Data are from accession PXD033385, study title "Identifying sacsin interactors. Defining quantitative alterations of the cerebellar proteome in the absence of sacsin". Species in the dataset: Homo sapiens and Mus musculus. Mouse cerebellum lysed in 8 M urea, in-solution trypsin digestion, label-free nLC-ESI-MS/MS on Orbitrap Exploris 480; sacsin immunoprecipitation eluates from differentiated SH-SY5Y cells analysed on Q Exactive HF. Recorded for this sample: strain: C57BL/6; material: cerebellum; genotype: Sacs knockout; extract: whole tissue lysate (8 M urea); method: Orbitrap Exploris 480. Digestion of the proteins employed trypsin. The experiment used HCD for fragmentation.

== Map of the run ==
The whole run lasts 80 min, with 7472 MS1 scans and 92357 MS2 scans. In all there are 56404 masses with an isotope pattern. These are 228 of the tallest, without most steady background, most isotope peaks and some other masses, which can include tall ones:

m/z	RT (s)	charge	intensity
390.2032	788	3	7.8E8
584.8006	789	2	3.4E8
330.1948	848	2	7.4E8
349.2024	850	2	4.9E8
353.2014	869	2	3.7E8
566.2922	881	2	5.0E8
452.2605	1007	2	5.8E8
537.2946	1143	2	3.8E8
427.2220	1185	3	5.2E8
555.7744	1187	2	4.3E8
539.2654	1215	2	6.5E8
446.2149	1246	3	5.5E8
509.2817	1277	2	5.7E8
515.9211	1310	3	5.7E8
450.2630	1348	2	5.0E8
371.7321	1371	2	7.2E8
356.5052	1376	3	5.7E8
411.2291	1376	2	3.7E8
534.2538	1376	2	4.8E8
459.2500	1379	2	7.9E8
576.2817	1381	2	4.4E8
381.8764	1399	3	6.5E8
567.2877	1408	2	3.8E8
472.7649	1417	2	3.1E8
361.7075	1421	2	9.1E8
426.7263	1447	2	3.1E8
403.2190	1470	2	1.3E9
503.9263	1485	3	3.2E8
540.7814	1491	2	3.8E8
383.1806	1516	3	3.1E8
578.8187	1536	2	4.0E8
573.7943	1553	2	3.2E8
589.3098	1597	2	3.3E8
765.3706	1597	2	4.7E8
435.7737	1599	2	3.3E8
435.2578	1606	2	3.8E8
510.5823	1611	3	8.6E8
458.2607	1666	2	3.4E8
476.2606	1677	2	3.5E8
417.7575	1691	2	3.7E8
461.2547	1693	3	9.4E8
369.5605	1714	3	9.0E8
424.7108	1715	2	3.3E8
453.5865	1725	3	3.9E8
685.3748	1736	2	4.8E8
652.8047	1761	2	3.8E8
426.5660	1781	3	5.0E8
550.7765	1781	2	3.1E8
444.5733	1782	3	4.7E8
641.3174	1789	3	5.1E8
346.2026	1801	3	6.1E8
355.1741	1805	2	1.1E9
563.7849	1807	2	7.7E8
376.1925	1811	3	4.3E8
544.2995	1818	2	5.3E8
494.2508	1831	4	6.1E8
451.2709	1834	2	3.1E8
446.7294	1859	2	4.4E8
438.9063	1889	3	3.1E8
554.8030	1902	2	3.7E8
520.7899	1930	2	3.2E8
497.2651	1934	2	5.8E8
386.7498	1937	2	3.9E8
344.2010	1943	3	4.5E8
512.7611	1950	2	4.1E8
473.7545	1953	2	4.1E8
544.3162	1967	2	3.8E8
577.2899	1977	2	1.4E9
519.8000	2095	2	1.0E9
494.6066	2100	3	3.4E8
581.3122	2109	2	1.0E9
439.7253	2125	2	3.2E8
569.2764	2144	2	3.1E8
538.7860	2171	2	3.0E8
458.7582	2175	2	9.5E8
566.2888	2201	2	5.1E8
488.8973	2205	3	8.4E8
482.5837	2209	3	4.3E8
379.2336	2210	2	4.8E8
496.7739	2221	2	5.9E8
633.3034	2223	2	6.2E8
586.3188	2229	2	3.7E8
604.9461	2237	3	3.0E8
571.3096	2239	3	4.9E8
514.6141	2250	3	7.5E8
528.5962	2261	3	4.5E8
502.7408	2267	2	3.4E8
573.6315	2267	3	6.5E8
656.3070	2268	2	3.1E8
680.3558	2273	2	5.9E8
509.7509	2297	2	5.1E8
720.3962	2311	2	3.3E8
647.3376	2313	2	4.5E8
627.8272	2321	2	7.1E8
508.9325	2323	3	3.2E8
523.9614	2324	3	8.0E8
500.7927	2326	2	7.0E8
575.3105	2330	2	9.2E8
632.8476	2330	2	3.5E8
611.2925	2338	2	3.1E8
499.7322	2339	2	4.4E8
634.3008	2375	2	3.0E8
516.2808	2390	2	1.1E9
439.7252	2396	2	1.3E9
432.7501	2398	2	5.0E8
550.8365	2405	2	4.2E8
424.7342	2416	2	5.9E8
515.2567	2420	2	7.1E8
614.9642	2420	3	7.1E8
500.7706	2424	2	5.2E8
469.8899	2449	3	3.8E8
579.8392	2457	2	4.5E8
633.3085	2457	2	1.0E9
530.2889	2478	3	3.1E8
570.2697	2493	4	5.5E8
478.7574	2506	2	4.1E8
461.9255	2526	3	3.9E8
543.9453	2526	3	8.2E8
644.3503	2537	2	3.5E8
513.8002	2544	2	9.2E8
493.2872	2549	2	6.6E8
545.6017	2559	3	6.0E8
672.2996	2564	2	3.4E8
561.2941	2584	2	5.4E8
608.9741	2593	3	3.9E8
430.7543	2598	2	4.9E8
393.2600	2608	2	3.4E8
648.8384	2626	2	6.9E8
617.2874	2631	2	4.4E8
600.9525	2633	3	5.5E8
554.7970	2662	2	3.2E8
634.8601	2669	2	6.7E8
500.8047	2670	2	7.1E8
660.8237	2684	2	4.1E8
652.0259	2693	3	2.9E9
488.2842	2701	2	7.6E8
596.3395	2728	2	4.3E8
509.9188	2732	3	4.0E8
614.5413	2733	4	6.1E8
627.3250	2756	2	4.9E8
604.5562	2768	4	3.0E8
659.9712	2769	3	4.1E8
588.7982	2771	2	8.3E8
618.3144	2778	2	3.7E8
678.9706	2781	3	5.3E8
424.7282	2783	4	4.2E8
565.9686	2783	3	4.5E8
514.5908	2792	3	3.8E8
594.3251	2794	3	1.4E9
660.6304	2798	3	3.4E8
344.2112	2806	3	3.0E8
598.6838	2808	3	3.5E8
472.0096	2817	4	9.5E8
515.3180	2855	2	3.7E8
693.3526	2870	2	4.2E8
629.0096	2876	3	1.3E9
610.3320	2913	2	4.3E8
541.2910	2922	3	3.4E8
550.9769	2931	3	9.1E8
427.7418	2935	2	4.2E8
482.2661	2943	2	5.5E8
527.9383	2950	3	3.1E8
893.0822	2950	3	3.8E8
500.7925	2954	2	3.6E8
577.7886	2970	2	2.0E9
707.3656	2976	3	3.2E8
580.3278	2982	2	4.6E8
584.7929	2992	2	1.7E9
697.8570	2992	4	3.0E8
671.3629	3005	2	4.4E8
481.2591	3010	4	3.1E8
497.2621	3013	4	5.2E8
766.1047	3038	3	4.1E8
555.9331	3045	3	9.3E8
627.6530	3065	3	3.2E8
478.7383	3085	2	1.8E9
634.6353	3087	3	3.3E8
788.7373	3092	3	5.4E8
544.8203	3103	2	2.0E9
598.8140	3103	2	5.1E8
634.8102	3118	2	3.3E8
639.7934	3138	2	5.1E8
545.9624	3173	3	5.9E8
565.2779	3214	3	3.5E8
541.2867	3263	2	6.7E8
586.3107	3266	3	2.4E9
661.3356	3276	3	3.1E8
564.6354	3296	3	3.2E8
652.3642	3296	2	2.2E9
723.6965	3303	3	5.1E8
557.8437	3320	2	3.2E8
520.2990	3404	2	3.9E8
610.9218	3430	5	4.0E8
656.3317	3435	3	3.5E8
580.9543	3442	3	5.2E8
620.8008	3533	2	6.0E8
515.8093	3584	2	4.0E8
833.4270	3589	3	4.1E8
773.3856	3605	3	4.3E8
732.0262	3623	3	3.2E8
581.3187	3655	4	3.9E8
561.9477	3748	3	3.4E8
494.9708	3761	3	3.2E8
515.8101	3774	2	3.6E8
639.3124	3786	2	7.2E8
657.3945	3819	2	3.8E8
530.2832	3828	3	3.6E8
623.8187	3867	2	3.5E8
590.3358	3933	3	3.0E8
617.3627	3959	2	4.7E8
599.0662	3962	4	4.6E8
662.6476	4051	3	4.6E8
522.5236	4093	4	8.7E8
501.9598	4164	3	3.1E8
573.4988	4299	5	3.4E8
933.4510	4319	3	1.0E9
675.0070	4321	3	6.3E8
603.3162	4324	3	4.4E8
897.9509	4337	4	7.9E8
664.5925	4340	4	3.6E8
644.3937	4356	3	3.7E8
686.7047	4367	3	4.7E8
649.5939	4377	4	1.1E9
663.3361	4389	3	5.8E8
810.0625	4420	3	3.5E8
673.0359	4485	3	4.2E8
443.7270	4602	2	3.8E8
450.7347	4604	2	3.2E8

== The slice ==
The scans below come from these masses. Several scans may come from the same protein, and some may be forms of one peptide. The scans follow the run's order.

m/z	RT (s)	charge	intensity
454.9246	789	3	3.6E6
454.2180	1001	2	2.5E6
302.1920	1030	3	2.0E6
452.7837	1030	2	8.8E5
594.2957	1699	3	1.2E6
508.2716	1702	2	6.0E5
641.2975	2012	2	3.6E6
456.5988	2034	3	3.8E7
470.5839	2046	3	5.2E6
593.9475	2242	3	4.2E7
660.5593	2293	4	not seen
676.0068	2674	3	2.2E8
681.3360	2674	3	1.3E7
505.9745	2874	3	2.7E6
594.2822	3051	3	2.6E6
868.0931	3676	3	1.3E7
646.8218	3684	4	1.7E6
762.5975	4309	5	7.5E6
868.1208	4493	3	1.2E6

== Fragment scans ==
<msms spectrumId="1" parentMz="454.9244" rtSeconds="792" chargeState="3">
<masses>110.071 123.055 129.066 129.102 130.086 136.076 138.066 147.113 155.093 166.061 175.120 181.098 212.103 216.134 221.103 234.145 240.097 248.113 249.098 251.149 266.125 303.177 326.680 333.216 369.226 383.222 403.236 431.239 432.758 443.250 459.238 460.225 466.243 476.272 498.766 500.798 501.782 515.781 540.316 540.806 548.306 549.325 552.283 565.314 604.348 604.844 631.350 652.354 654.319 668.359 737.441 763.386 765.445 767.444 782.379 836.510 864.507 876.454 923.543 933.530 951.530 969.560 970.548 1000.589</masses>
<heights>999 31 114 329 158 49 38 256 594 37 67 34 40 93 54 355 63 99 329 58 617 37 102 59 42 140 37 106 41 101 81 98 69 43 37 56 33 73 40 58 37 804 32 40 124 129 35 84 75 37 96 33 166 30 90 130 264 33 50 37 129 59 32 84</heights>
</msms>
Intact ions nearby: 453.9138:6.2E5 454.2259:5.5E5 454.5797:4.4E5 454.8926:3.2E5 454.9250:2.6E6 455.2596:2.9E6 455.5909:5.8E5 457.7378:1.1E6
Sequences that fit:
- HQPGGGRVQIVSK, probability 99%
Protein: Microtubule-associated protein (Map4, E9PZ43)
Peak identities:
mz,ion
147.11,y1 +K
234.15,y2 +S
333.22,y3 +V
1000.59,y10
500.80,y10++
549.33,y11++ +P
266.13,b2 +HQ
459.24,b9++
515.78,b10++ +I
565.31,b11++ +V
129.10,y1-H2O
130.09,y1-NH3
216.13,y2-H2O
540.32,y11-H2O++
540.81,y11-NH3++
604.35,y12-H2O++
604.84,y12-NH3++
248.11,b2-H2O
249.10,b2-NH3
212.10,int. PGG
110.07,immonium H

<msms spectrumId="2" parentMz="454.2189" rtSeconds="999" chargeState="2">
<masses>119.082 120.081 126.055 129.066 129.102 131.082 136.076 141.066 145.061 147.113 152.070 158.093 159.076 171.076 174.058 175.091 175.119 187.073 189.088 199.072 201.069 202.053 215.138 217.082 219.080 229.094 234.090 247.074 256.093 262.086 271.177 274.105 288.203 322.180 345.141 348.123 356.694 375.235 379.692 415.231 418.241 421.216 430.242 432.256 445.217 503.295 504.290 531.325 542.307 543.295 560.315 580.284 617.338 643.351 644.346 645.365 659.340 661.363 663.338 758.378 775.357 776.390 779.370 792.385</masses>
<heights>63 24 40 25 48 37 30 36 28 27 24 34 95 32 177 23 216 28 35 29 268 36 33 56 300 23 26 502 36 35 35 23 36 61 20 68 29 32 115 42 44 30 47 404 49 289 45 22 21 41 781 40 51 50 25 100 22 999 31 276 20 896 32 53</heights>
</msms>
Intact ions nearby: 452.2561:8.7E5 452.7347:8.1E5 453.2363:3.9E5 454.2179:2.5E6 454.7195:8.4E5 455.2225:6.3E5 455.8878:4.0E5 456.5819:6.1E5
Sequences that fit:
- MDTGAGSIR, probability 99%
Protein: ATPase inhibitor, mitochondrial (Atp5if1, O35143)
Peak identities:
mz,ion
175.12,y1 +R
288.20,y2 +I
375.24,y3 +S
432.26,y4 +G
503.30,y5 +A
560.32,y6 +G
661.36,y7 +T
776.39,y8 +D
247.07,b2 +MD
348.12,b3 +T
158.09,y1-NH3
271.18,y2-NH3
415.23,y4-NH3
542.31,y6-H2O
643.35,y7-H2O
322.18,y7-H2O++
758.38,y8-H2O
379.69,y8-H2O++
219.08,a2
445.22,precursor-H2O++
129.07,int. GA
131.08,int. TG-CO
141.07,int. TG-H2O
145.06,int. GS
159.08,int. TG
189.09,int. DT-CO
199.07,int. DT-H2O
217.08,int. DT
256.09,int. DTG-H2O
274.11,int. DTG
345.14,int. DTGA

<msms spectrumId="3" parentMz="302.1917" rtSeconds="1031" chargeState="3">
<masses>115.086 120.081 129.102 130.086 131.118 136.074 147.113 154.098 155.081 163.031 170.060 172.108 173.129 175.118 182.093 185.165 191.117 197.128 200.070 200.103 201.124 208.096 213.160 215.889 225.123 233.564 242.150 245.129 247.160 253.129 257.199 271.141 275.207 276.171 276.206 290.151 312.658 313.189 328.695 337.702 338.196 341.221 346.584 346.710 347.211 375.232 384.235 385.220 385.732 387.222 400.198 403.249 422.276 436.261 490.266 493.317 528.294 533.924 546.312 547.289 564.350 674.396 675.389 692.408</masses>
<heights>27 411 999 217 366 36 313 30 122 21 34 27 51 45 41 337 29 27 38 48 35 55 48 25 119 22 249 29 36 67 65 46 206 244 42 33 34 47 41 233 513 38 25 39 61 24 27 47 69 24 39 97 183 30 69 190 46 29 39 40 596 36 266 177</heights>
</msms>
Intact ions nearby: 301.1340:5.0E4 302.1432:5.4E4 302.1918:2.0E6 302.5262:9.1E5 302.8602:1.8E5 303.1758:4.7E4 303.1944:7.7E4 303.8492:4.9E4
Sequences that fit:
- VLQAAFKK, probability 99%
Protein: Microtubule-associated protein RP/EB family member 3 (Mapre3, Q6PER3)
Peak identities:
mz,ion
147.11,y1 +K
275.21,y2 +K
422.28,y3 +F
493.32,y4 +A
247.16,y4++
564.35,y5 +A
692.41,y6 +Q
346.71,y6++
403.25,y7++ +L
213.16,b2 +VL
341.22,b3 +Q
129.10,y1-H2O
130.09,y1-NH3
257.20,y2-H2O
675.39,y6-NH3
338.20,y6-NH3++
185.17,a2
172.11,int. QA-CO
200.10,int. QA
242.15,int. LQ
271.14,int. QAA
276.17,int. FK
290.15,int. AAF
313.19,int. LQA
120.08,immonium F

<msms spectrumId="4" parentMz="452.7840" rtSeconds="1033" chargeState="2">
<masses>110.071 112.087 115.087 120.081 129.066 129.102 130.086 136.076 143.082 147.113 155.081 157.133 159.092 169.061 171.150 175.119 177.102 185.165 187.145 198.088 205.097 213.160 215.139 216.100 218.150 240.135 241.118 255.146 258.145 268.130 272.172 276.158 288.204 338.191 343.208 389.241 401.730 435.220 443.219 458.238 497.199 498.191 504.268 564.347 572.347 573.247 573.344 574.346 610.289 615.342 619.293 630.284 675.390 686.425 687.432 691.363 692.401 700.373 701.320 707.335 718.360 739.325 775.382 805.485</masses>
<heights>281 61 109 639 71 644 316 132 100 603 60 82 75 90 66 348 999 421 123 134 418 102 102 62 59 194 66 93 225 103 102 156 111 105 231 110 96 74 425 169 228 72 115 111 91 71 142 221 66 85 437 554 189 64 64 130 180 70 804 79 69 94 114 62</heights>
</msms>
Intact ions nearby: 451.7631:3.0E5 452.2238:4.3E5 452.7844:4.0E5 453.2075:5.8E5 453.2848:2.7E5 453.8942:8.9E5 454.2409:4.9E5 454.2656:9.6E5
Same neutral mass as scan 3, in a different charge state and at about the same time. Shared peaks include that scan's b2, y1, y5 and y6.
Sequences that fit:
- VLQAAFKK, probability 95%
Protein: Microtubule-associated protein RP/EB family member 3 (Mapre3, Q6PER3)
Peak identities:
mz,ion
147.11,y1 +K
564.35,y5
692.40,y6 +Q
805.49,y7 +L
213.16,b2 +VL
129.10,y1-H2O
130.09,y1-NH3
675.39,y6-NH3
338.19,y6-NH3++
185.17,a2
120.08,immonium F

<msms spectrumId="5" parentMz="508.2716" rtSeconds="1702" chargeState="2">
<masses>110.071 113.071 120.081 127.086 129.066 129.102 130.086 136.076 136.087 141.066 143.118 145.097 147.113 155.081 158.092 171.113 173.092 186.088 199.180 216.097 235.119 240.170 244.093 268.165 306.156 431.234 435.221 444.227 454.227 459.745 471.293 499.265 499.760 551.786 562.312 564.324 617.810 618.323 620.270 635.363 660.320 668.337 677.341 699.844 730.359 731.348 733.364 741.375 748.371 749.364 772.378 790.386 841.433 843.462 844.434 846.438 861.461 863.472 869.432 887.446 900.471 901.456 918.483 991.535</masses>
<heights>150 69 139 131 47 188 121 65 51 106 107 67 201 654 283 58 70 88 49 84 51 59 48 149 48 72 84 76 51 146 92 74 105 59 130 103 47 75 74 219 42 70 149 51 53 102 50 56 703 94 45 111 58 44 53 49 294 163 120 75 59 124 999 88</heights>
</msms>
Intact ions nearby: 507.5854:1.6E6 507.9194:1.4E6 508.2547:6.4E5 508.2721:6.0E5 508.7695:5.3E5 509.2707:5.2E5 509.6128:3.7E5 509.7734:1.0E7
Sequences that fit:
- PGIADRMQK, probability 50%
- PGLADRMQK, probability 50%
Leucine and isoleucine cannot be told apart here.
Protein: Actin, cytoplasmic 2 (Actg1, P63260) (or a close relative)
Peak identities, taking the likeliest candidate:
mz,ion
147.11,y1 +K
562.31,y4 +RMQ
677.34,y5 +D
748.37,y6 +A
861.46,y7 +I
431.23,y7++
918.48,y8 +G
459.75,y8++
155.08,b2 +PG
268.17,b3 +I
454.23,b5 +AD
741.38,b7 +RM
869.43,b8 +Q
435.22,b8++
129.10,y1-H2O
130.09,y1-NH3
660.32,y5-NH3
730.36,y6-H2O
731.35,y6-NH3
844.43,y7-NH3
900.47,y8-H2O
901.46,y8-NH3
127.09,a2
240.17,a3
841.43,a8
499.27,precursor-H2O++
499.76,precursor-NH3++
143.12,int. GI-CO
171.11,int. GI

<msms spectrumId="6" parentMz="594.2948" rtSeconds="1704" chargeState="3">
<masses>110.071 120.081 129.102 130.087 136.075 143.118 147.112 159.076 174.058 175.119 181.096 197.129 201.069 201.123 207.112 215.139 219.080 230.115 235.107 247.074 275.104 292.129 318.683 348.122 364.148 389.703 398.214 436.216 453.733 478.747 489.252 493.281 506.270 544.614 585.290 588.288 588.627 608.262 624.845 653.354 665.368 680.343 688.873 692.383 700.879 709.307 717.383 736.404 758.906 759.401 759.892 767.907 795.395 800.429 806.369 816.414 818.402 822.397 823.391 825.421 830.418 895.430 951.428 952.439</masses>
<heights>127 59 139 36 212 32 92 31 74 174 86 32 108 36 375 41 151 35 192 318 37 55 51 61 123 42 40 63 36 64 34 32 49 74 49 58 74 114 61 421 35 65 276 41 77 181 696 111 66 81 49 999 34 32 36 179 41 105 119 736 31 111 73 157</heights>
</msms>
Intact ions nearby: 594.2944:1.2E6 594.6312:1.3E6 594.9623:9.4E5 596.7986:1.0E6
Relative to scan 2, this peptide measures about 873.44 Da heavier. Shared peaks include scan 2's b2, b3 and y1.
Sequences that fit:
- MDTGAGSIREAGGAFGKR, probability 90%
Protein: ATPase inhibitor, mitochondrial (Atp5if1, O35143)
Peak identities:
mz,ion
175.12,y1 +R
692.38,y7
624.85,y12++
653.35,y13++ +G
688.87,y14++ +A
717.38,y15++ +G
767.91,y16++ +T
825.42,y17++ +D
247.07,b2 +MD
348.12,b3 +T
758.91,y16-H2O++
816.41,y17-H2O++
219.08,a2
588.29,precursor-H2O+++
159.08,int. TG
201.12,int. SI
230.12,int. TGA
120.08,immonium F
588.63,precursor-H2O+++ iso1
759.40,y16-H2O++ iso1

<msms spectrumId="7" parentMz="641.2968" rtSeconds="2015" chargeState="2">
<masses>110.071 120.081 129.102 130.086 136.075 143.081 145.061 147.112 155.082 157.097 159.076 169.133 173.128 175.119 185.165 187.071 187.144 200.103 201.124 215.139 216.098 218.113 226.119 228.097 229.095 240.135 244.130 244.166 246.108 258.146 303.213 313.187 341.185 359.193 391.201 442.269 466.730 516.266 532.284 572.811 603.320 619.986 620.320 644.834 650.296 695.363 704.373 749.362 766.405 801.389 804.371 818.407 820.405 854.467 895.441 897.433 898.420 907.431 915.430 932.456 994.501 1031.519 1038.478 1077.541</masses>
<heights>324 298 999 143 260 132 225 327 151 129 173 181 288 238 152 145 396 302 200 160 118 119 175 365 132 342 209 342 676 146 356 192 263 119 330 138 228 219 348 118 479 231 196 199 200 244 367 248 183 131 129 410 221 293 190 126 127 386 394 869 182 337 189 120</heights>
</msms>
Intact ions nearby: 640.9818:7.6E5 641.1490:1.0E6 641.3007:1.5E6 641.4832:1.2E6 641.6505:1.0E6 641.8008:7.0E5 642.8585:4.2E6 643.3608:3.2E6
Sequences that fit:
- AATMSAVEAATCR, probability 90%
Protein: Pyrroline-5-carboxylate reductase 3 (Pycr3, Q9DCC4)
Peak identities:
mz,ion
175.12,y1 +R
650.30,y6
749.36,y7 +V
820.41,y8 +A
907.43,y9 +S
1038.48,y10 +M
143.08,b2 +AA
244.13,b3 +T
226.12,b3-H2O

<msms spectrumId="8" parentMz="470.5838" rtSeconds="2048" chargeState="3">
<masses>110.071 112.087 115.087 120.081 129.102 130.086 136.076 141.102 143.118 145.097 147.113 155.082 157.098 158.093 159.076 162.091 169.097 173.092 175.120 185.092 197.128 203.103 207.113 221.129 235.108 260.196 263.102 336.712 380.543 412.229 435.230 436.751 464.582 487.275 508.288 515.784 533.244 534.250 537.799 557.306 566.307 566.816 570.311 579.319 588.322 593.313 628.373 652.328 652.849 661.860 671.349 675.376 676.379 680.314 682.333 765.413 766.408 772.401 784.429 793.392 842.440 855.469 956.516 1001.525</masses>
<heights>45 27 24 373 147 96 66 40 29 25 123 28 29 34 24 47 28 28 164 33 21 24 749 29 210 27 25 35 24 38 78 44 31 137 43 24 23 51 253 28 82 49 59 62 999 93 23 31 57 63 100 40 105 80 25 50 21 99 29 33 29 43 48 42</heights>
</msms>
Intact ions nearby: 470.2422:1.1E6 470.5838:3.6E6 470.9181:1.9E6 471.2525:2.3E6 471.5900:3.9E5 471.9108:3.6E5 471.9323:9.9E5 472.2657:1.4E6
Sequences that fit:
- SFTTTAEREIVR, probability 99%
Protein: Actin, cytoplasmic 2 (Actg1, P63260) (or a close relative)
Peak identities:
mz,ion
175.12,y1 +R
336.71,y5++
436.75,y7++ +AE
487.28,y8++ +T
537.80,y9++ +T
588.32,y10++ +T
661.86,y11++ +F
235.11,b2 +SF
158.09,y1-NH3
784.43,y6-NH3
855.47,y7-NH3
956.52,y8-NH3
579.32,y10-H2O++
652.85,y11-H2O++
207.11,a2
464.58,precursor-H2O+++
145.10,int. TA-CO
155.08,int. TA-H2O
173.09,int. TA
185.09,int. TT-H2O
203.10,int. TT
112.09,immonium R-NH3
120.08,immonium F

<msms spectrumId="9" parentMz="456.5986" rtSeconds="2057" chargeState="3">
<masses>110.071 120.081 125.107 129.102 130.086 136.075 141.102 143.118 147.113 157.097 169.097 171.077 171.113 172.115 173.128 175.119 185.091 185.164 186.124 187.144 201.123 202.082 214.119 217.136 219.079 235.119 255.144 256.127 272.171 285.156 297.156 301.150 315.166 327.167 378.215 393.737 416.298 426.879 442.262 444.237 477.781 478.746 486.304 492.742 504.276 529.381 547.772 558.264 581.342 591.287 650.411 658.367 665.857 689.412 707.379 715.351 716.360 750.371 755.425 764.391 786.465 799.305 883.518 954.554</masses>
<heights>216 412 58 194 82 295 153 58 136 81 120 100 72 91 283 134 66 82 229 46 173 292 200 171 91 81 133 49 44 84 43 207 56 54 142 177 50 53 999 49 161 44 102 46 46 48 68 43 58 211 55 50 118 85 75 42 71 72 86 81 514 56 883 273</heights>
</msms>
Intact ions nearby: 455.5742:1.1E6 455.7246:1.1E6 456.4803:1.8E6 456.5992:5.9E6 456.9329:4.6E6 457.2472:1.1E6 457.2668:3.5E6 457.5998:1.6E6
Sequences that fit:
- LSNVAPPC[Carbamidomethyl]ILRK, probability 99%
Protein: Microtubule-associated protein RP/EB family member 3 (Mapre3, Q6PER3)
Peak identities:
mz,ion
147.11,y1 +K
416.30,y3 +LR
529.38,y4 +I
689.41,y5 +C[Carbamidomethyl]
786.47,y6 +P
393.74,y6++
883.52,y7 +P
442.26,y7++
954.55,y8 +A
477.78,y8++
201.12,b2 +LS
315.17,b3 +N
129.10,y1-H2O
130.09,y1-NH3
297.16,b3-H2O
173.13,a2
141.10,int. AP-CO
143.12,int. VA-CO
169.10,int. AP
171.11,int. VA
186.12,int. NV-CO
202.08,int. SN
214.12,int. NV
285.16,int. NVA
301.15,int. SNV

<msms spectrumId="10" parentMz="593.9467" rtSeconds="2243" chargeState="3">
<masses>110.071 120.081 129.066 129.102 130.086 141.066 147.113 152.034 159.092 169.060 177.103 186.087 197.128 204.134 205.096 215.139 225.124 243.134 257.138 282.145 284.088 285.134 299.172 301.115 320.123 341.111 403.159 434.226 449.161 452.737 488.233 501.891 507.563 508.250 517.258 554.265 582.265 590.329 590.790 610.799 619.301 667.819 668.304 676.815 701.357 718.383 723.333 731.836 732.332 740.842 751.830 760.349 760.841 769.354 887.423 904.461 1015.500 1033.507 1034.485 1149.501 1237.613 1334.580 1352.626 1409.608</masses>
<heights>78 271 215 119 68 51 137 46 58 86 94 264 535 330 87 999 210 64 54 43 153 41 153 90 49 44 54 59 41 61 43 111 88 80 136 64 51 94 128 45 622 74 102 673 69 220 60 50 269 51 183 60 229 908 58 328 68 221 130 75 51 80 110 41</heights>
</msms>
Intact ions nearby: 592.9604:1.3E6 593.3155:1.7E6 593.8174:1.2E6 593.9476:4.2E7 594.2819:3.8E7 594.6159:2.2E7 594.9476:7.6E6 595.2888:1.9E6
Sequences that fit:
- EIGQDGFEWQRTEGK, probability 99%
Protein: Microtubule-associated protein (Map4, E9PZ43)
Peak identities:
mz,ion
147.11,y1 +K
204.13,y2 +G
434.23,y4 +TE
590.33,y5 +R
718.38,y6 +Q
904.46,y7 +W
452.74,y7++
1033.51,y8 +E
517.26,y8++
590.79,y9++ +F
619.30,y10++ +G
1352.63,y11 +D
676.82,y11++
740.84,y12++ +Q
769.35,y13++ +G
243.13,b2 +EI
129.10,y1-H2O
130.09,y1-NH3
701.36,y6-NH3
1015.50,y8-H2O
508.25,y8-H2O++
667.82,y11-H2O++
668.30,y11-NH3++
731.84,y12-H2O++
732.33,y12-NH3++
760.35,y13-H2O++
760.84,y13-NH3++
225.12,b2-H2O
282.15,b3-H2O
215.14,a2
177.10,int. GF-CO
186.09,int. GQ
205.10,int. GF
299.17,int. IGQ
301.12,int. GQD
320.12,int. DGF
120.08,immonium F
159.09,immonium W

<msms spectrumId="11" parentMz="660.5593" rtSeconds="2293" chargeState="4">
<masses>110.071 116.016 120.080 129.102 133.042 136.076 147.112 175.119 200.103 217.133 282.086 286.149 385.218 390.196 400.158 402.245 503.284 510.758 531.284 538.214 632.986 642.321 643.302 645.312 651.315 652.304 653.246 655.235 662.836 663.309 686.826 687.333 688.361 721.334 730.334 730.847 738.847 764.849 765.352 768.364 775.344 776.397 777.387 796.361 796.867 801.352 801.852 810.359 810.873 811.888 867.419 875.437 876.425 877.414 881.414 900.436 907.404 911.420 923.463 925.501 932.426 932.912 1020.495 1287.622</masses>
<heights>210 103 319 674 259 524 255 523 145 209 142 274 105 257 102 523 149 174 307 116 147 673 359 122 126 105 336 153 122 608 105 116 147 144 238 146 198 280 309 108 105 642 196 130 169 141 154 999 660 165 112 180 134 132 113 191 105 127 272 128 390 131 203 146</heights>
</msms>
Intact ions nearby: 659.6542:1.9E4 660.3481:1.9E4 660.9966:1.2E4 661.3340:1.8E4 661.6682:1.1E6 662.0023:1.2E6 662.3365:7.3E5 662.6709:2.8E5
Sequences that fit:
- GKGQENTGETRVDSC[Carbamidomethyl]PFIC[Carbamidomethyl]LGGEK, probability 90%
Protein: Microtubule-associated protein (Map4, E9PZ43)
Peak identities:
mz,ion
147.11,y1 +K
390.20,y4 +GGE
503.28,y5 +L
663.31,y6 +C[Carbamidomethyl]
776.40,y7 +I
923.46,y8 +F
510.76,y9++ +P
686.83,b13++
730.33,b14++ +S
810.36,b15++ +C[Carbamidomethyl]
932.43,b17++ +PF
129.10,y1-H2O
645.31,y6-H2O
810.87,y14-NH3++
721.33,b14-H2O++
801.35,b15-H2O++
801.85,b15-NH3++
120.08,immonium F
133.04,immonium C(cam)
687.33,b13++ iso1

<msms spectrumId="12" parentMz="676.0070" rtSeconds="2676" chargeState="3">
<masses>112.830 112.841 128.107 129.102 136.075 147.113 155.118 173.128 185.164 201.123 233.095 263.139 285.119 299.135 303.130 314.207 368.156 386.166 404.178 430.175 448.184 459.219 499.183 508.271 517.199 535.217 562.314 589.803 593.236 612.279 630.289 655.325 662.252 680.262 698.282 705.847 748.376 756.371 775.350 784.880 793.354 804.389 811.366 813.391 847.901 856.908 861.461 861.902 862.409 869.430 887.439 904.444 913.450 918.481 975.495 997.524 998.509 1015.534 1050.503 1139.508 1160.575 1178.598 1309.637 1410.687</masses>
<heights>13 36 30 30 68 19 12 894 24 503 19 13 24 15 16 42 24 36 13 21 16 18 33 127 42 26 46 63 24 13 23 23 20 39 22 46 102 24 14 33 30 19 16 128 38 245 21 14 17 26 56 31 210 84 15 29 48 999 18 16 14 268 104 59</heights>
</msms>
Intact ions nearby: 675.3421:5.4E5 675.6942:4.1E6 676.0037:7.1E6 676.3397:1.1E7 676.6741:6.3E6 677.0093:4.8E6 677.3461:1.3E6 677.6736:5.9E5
Sequences that fit:
- TVLSGGTTMYPGIADRMQK, probability 50%
- TVLSGGTTMYPGLADRMQK, probability 50%
Leucine and isoleucine cannot be told apart here.
Protein: Actin, cytoplasmic 2 (Actg1, P63260) (or a close relative)
Peak identities, taking the likeliest candidate:
mz,ion
147.11,y1 +K
562.31,y4 +RMQ
748.38,y6 +AD
861.46,y7 +I
918.48,y8 +G
1015.53,y9 +P
508.27,y9++
1178.60,y10 +Y
589.80,y10++
1309.64,y11 +M
655.33,y11++
1410.69,y12 +T
705.85,y12++
756.37,y13++ +T
784.88,y14++ +G
813.39,y15++ +G
856.91,y16++ +S
913.45,y17++ +L
201.12,b2 +TV
314.21,b3 +L
129.10,y1-H2O
997.52,y9-H2O
998.51,y9-NH3
804.39,y15-H2O++
847.90,y16-H2O++
904.44,y17-H2O++
173.13,a2
233.10,int. TM
303.13,int. SGGT
136.08,immonium Y

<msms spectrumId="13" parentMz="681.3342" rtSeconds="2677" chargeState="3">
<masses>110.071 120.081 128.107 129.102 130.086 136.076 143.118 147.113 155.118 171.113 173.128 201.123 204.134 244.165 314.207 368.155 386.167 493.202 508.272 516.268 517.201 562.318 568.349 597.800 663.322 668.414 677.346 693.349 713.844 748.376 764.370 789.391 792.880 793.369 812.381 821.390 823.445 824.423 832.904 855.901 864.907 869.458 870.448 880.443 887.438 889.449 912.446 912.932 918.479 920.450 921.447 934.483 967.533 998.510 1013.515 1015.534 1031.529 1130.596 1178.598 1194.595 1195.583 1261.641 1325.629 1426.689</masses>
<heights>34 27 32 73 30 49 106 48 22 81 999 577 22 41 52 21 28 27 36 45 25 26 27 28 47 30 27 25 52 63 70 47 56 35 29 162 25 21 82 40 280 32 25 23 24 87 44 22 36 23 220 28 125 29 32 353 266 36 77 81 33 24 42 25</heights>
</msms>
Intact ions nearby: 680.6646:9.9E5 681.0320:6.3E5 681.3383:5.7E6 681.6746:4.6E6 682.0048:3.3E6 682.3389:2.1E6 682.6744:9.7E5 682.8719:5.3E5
Sequences that fit:
- TVLSGGTTMYP[Oxidation]GIADRMQK, probability 80%
- none of these, probability 20%
Protein: Actin, cytoplasmic 2 (Actg1, P63260) (or a close relative), if the peptide is right
Peak identities:
mz,ion
147.11,y1 +K
562.32,y4 +RMQ
677.35,y5 +D
748.38,y6 +A
918.48,y8 +GI
1031.53,y9 +P[Oxidation]
516.27,y9++
1194.60,y10 +Y
597.80,y10++
1325.63,y11 +M
663.32,y11++
1426.69,y12 +T
713.84,y12++
764.37,y13++ +T
792.88,y14++ +G
821.39,y15++ +G
864.91,y16++ +S
921.45,y17++ +L
201.12,b2 +TV
314.21,b3 +L
129.10,y1-H2O
130.09,y1-NH3
1013.52,y9-H2O
812.38,y15-H2O++
855.90,y16-H2O++
912.45,y17-H2O++
912.93,y17-NH3++
173.13,a2
143.12,int. GI-CO
171.11,int. GI
136.08,immonium Y

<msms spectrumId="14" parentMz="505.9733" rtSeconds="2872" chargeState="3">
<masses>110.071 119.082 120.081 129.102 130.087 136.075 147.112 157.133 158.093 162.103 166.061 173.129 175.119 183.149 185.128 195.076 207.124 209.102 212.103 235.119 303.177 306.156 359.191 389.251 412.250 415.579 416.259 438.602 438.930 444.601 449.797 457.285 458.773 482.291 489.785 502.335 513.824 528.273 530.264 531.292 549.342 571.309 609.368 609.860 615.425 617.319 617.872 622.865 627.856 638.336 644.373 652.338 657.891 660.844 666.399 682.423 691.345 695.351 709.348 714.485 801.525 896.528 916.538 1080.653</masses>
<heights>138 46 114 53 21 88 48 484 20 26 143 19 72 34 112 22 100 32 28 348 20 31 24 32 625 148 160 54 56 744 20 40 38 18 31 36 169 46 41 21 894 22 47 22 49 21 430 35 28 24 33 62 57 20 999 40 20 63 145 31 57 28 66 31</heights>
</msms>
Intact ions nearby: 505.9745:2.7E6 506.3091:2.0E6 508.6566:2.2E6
Sequences that fit:
- ALPHAILRLDLAGR, probability 99%
Protein: Actin, cytoplasmic 2 (Actg1, P63260) (or a close relative)
Peak identities:
mz,ion
175.12,y1 +R
303.18,y3 +AG
416.26,y4 +L
531.29,y5 +D
644.37,y6 +L
457.29,y8++ +LR
513.82,y9++ +I
549.34,y10++ +A
617.87,y11++ +H
412.25,y11+++
666.40,y12++ +P
444.60,y12+++
185.13,b2 +AL
158.09,y1-NH3
896.53,y8-NH3
1080.65,y10-NH3
657.89,y12-NH3++
157.13,a2
207.12,int. PH-CO
209.10,int. HA
235.12,int. PH
306.16,int. PHA
110.07,immonium H

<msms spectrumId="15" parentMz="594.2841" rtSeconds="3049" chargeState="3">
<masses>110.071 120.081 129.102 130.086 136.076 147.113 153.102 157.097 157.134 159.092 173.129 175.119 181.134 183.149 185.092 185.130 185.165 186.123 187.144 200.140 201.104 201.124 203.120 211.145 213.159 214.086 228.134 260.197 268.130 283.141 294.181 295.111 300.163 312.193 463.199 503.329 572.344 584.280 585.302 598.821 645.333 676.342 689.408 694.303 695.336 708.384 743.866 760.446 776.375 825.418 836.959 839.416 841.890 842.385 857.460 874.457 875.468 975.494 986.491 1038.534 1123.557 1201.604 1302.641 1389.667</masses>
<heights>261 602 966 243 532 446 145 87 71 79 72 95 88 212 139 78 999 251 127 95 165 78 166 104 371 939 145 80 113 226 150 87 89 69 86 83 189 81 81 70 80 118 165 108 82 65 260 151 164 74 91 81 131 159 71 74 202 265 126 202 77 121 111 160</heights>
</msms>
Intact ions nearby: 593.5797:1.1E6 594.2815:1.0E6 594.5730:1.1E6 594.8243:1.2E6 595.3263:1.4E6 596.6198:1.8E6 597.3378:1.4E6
Sequences that fit:
- FM[Oxidation]PSTYYDAWSLRK, probability 98%
Protein: Annexin A7 (Anxa7, Q07076)
Peak identities:
mz,ion
147.11,y1 +K
503.33,y4 +SLR
689.41,y5 +W
760.45,y6 +A
875.47,y7 +D
1038.53,y8 +Y
1201.60,y9 +Y
1302.64,y10 +T
1389.67,y11 +S
695.34,y11++
743.87,y12++ +P
295.11,b2 +FM[Oxidation]
129.10,y1-H2O
130.09,y1-NH3
200.14,y3-NH3++
857.46,y7-H2O
120.08,immonium F
136.08,immonium Y
159.09,immonium W

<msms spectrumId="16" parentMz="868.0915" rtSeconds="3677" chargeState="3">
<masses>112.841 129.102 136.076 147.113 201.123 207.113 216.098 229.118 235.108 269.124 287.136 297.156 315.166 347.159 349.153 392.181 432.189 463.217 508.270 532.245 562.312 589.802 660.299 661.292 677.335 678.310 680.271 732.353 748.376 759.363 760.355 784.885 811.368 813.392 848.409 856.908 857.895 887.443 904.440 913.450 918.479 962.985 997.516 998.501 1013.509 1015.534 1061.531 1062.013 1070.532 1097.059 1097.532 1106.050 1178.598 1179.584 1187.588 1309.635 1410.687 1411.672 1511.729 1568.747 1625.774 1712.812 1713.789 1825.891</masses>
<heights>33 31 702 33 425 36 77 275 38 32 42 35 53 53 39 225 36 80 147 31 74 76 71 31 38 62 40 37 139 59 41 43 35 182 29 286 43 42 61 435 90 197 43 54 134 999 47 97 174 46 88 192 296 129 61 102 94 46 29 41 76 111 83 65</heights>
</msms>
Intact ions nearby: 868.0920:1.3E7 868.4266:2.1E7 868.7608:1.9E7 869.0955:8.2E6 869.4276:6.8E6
Sequences that fit:
- DLYANTVLSGGTTMYPGIADRMQK, probability 50%
- DLYANTVLSGGTTMYPGLADRMQK, probability 50%
Leucine and isoleucine cannot be told apart here.
Protein: Actin, cytoplasmic 2 (Actg1, P63260) (or a close relative)
Peak identities, taking the likeliest candidate:
mz,ion
147.11,y1 +K
562.31,y4 +RMQ
677.34,y5 +D
748.38,y6 +A
918.48,y8 +GI
1015.53,y9 +P
508.27,y9++
1178.60,y10 +Y
589.80,y10++
1309.64,y11 +M
1410.69,y12 +T
1511.73,y13 +T
1568.75,y14 +G
784.89,y14++
1625.77,y15 +G
813.39,y15++
1712.81,y16 +S
856.91,y16++
1825.89,y17 +L
913.45,y17++
962.99,y18++ +V
1013.51,y19++ +T
1070.53,y20++ +N
1106.05,y21++ +A
1187.59,y22++ +Y
229.12,b2 +DL
392.18,b3 +Y
463.22,b4 +A
678.31,b6 +NT
129.10,y1-H2O
997.52,y9-H2O
998.50,y9-NH3
904.44,y17-H2O++
1061.53,y20-H2O++
1062.01,y20-NH3++
1097.53,y21-NH3++
660.30,b6-H2O
759.36,b7-H2O
760.36,b7-NH3
201.12,a2
207.11,int. YA-CO
216.10,int. NT
235.11,int. YA
269.12,int. ANT-H2O
287.14,int. ANT
297.16,int. NTV-H2O
315.17,int. NTV
349.15,int. YAN
136.08,immonium Y

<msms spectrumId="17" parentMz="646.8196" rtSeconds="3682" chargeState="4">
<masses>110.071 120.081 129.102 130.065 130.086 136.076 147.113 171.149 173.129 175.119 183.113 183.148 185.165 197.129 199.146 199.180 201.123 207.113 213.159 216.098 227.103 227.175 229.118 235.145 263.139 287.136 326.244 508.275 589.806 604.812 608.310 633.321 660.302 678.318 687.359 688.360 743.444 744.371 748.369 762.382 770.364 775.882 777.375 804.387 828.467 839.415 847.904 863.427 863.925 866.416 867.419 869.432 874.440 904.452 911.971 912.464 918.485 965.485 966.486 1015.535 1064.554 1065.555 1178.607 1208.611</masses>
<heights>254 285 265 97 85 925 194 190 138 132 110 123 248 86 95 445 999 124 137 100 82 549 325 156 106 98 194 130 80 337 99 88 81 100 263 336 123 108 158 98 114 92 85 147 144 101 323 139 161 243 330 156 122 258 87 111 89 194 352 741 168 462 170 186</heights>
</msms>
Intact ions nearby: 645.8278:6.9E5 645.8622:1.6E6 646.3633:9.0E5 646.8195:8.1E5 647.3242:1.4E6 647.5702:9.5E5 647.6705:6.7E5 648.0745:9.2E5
Sequences that fit:
- DLYANTVLSGGT[Dehydrated]TMYPGIADRMQK, probability 15%
- DLYANTVLSGGT[Dehydrated]TMYPGLADRMQK, probability 15%
- DLYANTVLSGGTT[Dehydrated]MYPGIADRMQK, probability 15%
- none of these, probability 55%
Protein: Actin, cytoplasmic 2 (Actg1, P63260) (or a close relative), if the peptide is right
Peak identities, taking the likeliest candidate:
mz,ion
147.11,y1 +K
748.37,y6
918.49,y8 +GI
1015.54,y9 +P
508.28,y9++
1178.61,y10 +Y
589.81,y10++
775.88,y14++
804.39,y15++ +G
847.90,y16++ +S
904.45,y17++ +L
229.12,b2 +DL
678.32,b6
777.38,b7 +V
129.10,y1-H2O
130.09,y1-NH3
660.30,b6-H2O
201.12,a2
287.14,int. ANT
136.08,immonium Y

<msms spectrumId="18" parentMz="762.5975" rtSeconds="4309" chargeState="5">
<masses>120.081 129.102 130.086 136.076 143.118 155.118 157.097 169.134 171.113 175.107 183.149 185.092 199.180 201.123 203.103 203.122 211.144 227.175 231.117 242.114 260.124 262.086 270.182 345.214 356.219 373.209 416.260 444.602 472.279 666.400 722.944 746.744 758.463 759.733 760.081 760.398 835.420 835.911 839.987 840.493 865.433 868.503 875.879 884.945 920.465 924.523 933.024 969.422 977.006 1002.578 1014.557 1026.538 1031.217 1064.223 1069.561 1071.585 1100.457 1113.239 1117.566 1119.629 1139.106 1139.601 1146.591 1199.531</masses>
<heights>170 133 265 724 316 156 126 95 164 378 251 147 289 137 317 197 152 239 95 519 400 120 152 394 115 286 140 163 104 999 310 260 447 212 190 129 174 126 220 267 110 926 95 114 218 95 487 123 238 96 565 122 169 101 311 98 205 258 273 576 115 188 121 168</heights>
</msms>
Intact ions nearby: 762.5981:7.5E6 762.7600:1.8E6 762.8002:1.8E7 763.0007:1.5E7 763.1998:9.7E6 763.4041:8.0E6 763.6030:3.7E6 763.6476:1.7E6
Relative to scan 14, this peptide measures about 2293.05 Da heavier. Recurring here: that scan's y4, y12++ and y12+++.
Sequences that fit:
- TTGIVMDSGDGVTHTVPIYEGYALPHAILRLDLAGR, probability 90%
Protein: Actin, cytoplasmic 2 (Actg1, P63260) (or a close relative)
Peak identities:
mz,ion
416.26,y4
666.40,y12++
444.60,y12+++
722.94,y13++ +L
758.46,y14++ +A
839.99,y15++ +Y
868.50,y16++ +G
933.02,y17++ +E
1014.56,y18++ +Y
1119.63,y20++ +PI
746.74,y20+++
1031.22,y29+++
1069.56,y30+++ +D
1113.24,y31+++ +M
203.10,b2 +TT
260.12,b3 +G
373.21,b4 +I
472.28,b5 +V
185.09,b2-H2O
242.11,b3-H2O
175.11,a2
345.21,a4
129.10,int. GV-CO
143.12,int. GI-CO
157.10,int. GV
171.11,int. GI
183.15,int. PI-CO
199.18,int. IL-CO
201.12,int. VT
203.12,int. VM-CO
211.14,int. PI
227.18,int. IL
231.12,int. VM
270.18,int. GIV
136.08,immonium Y
840.49,y15++ iso1

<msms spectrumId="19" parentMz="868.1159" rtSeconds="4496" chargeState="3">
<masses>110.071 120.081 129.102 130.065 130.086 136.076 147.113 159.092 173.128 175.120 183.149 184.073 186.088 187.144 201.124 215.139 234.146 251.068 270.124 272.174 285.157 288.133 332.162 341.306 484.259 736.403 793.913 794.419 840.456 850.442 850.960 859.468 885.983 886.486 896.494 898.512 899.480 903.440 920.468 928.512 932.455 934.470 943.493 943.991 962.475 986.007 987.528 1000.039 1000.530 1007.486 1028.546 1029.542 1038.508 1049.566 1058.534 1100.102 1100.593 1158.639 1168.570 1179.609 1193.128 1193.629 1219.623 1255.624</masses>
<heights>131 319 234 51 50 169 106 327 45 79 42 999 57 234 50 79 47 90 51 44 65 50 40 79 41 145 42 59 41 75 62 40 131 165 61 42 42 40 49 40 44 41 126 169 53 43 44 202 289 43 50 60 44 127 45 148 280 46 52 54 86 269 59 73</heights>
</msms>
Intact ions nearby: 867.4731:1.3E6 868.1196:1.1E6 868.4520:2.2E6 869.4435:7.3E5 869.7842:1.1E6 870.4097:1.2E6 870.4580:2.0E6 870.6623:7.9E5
Sequences that fit:
- YSVWIGGSILASLSTFQQMWISK, probability 60%
- none of these, probability 40%
Protein: Actin, cytoplasmic 2 (Actg1, P63260) (or a close relative), if the peptide is right
Peak identities:
mz,ion
147.11,y1 +K
234.15,y2 +S
920.47,y7
1255.62,y10 +STF
129.10,y1-H2O
130.09,y1-NH3
903.44,y7-NH3
332.16,b3-H2O
120.08,immonium F
136.08,immonium Y
159.09,immonium W

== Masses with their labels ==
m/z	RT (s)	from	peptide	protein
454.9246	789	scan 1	HQPGGGRVQIVSK	Map4
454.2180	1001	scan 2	MDTGAGSIR	Atp5if1
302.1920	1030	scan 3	VLQAAFKK	Mapre3
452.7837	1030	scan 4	VLQAAFKK	Mapre3
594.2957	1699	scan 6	MDTGAGSIREAGGAFGKR	Atp5if1
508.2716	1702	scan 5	PGIADRMQK (I or L uncertain)	Actg1 (or a close relative)
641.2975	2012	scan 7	AATMSAVEAATCR	Pycr3
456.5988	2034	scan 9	LSNVAPPC[Carbamidomethyl]ILRK	Mapre3
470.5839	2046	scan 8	SFTTTAEREIVR	Actg1 (or a close relative)
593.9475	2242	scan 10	EIGQDGFEWQRTEGK	Map4
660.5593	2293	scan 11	GKGQENTGETRVDSC[Carbamidomethyl]PFIC[Carbamidomethyl]LGGEK	Map4
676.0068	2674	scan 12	TVLSGGTTMYPGIADRMQK (I or L uncertain)	Actg1 (or a close relative)
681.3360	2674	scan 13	TVLSGGTTMYP[Oxidation]GIADRMQK (uncertain)	Actg1 (or a close relative), if the peptide is right
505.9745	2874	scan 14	ALPHAILRLDLAGR	Actg1 (or a close relative)
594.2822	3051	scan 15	FM[Oxidation]PSTYYDAWSLRK	Anxa7
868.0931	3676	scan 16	DLYANTVLSGGTTMYPGIADRMQK (I or L uncertain)	Actg1 (or a close relative)
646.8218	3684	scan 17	DLYANTVLSGGT[Dehydrated]TMYPGIADRMQK (only a guess)	Actg1 (or a close relative), if the peptide is right
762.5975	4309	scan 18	TTGIVMDSGDGVTHTVPIYEGYALPHAILRLDLAGR	Actg1 (or a close relative)
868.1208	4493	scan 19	YSVWIGGSILASLSTFQQMWISK (uncertain)	Actg1 (or a close relative), if the peptide is right

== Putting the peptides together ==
- Scans 1, 10 and 11: 3 peptides of Microtubule-associated protein (Map4, E9PZ43). These scans cover residues 37-51, 431-454 and 767-779 of its 933 residues.
- Scans 2 and 6: 2 peptides of ATPase inhibitor, mitochondrial (Atp5if1, O35143). These scans cover residues 33-50 of its 106 residues.
- Scans 3, 4 and 9: 2 peptides of Microtubule-associated protein RP/EB family member 3 (Mapre3, Q6PER3). These scans cover residues 77-84 and 175-186 of its 281 residues.
- Scans 5, 8, 12, 14, 16 and 18: 6 peptides of Actin, cytoplasmic 2 (Actg1, P63260). These scans cover residues 148-183, 199-210 and 292-315 of its 375 residues. Each could also come from a close relative. Scans 13, 17 and 19 may belong here too.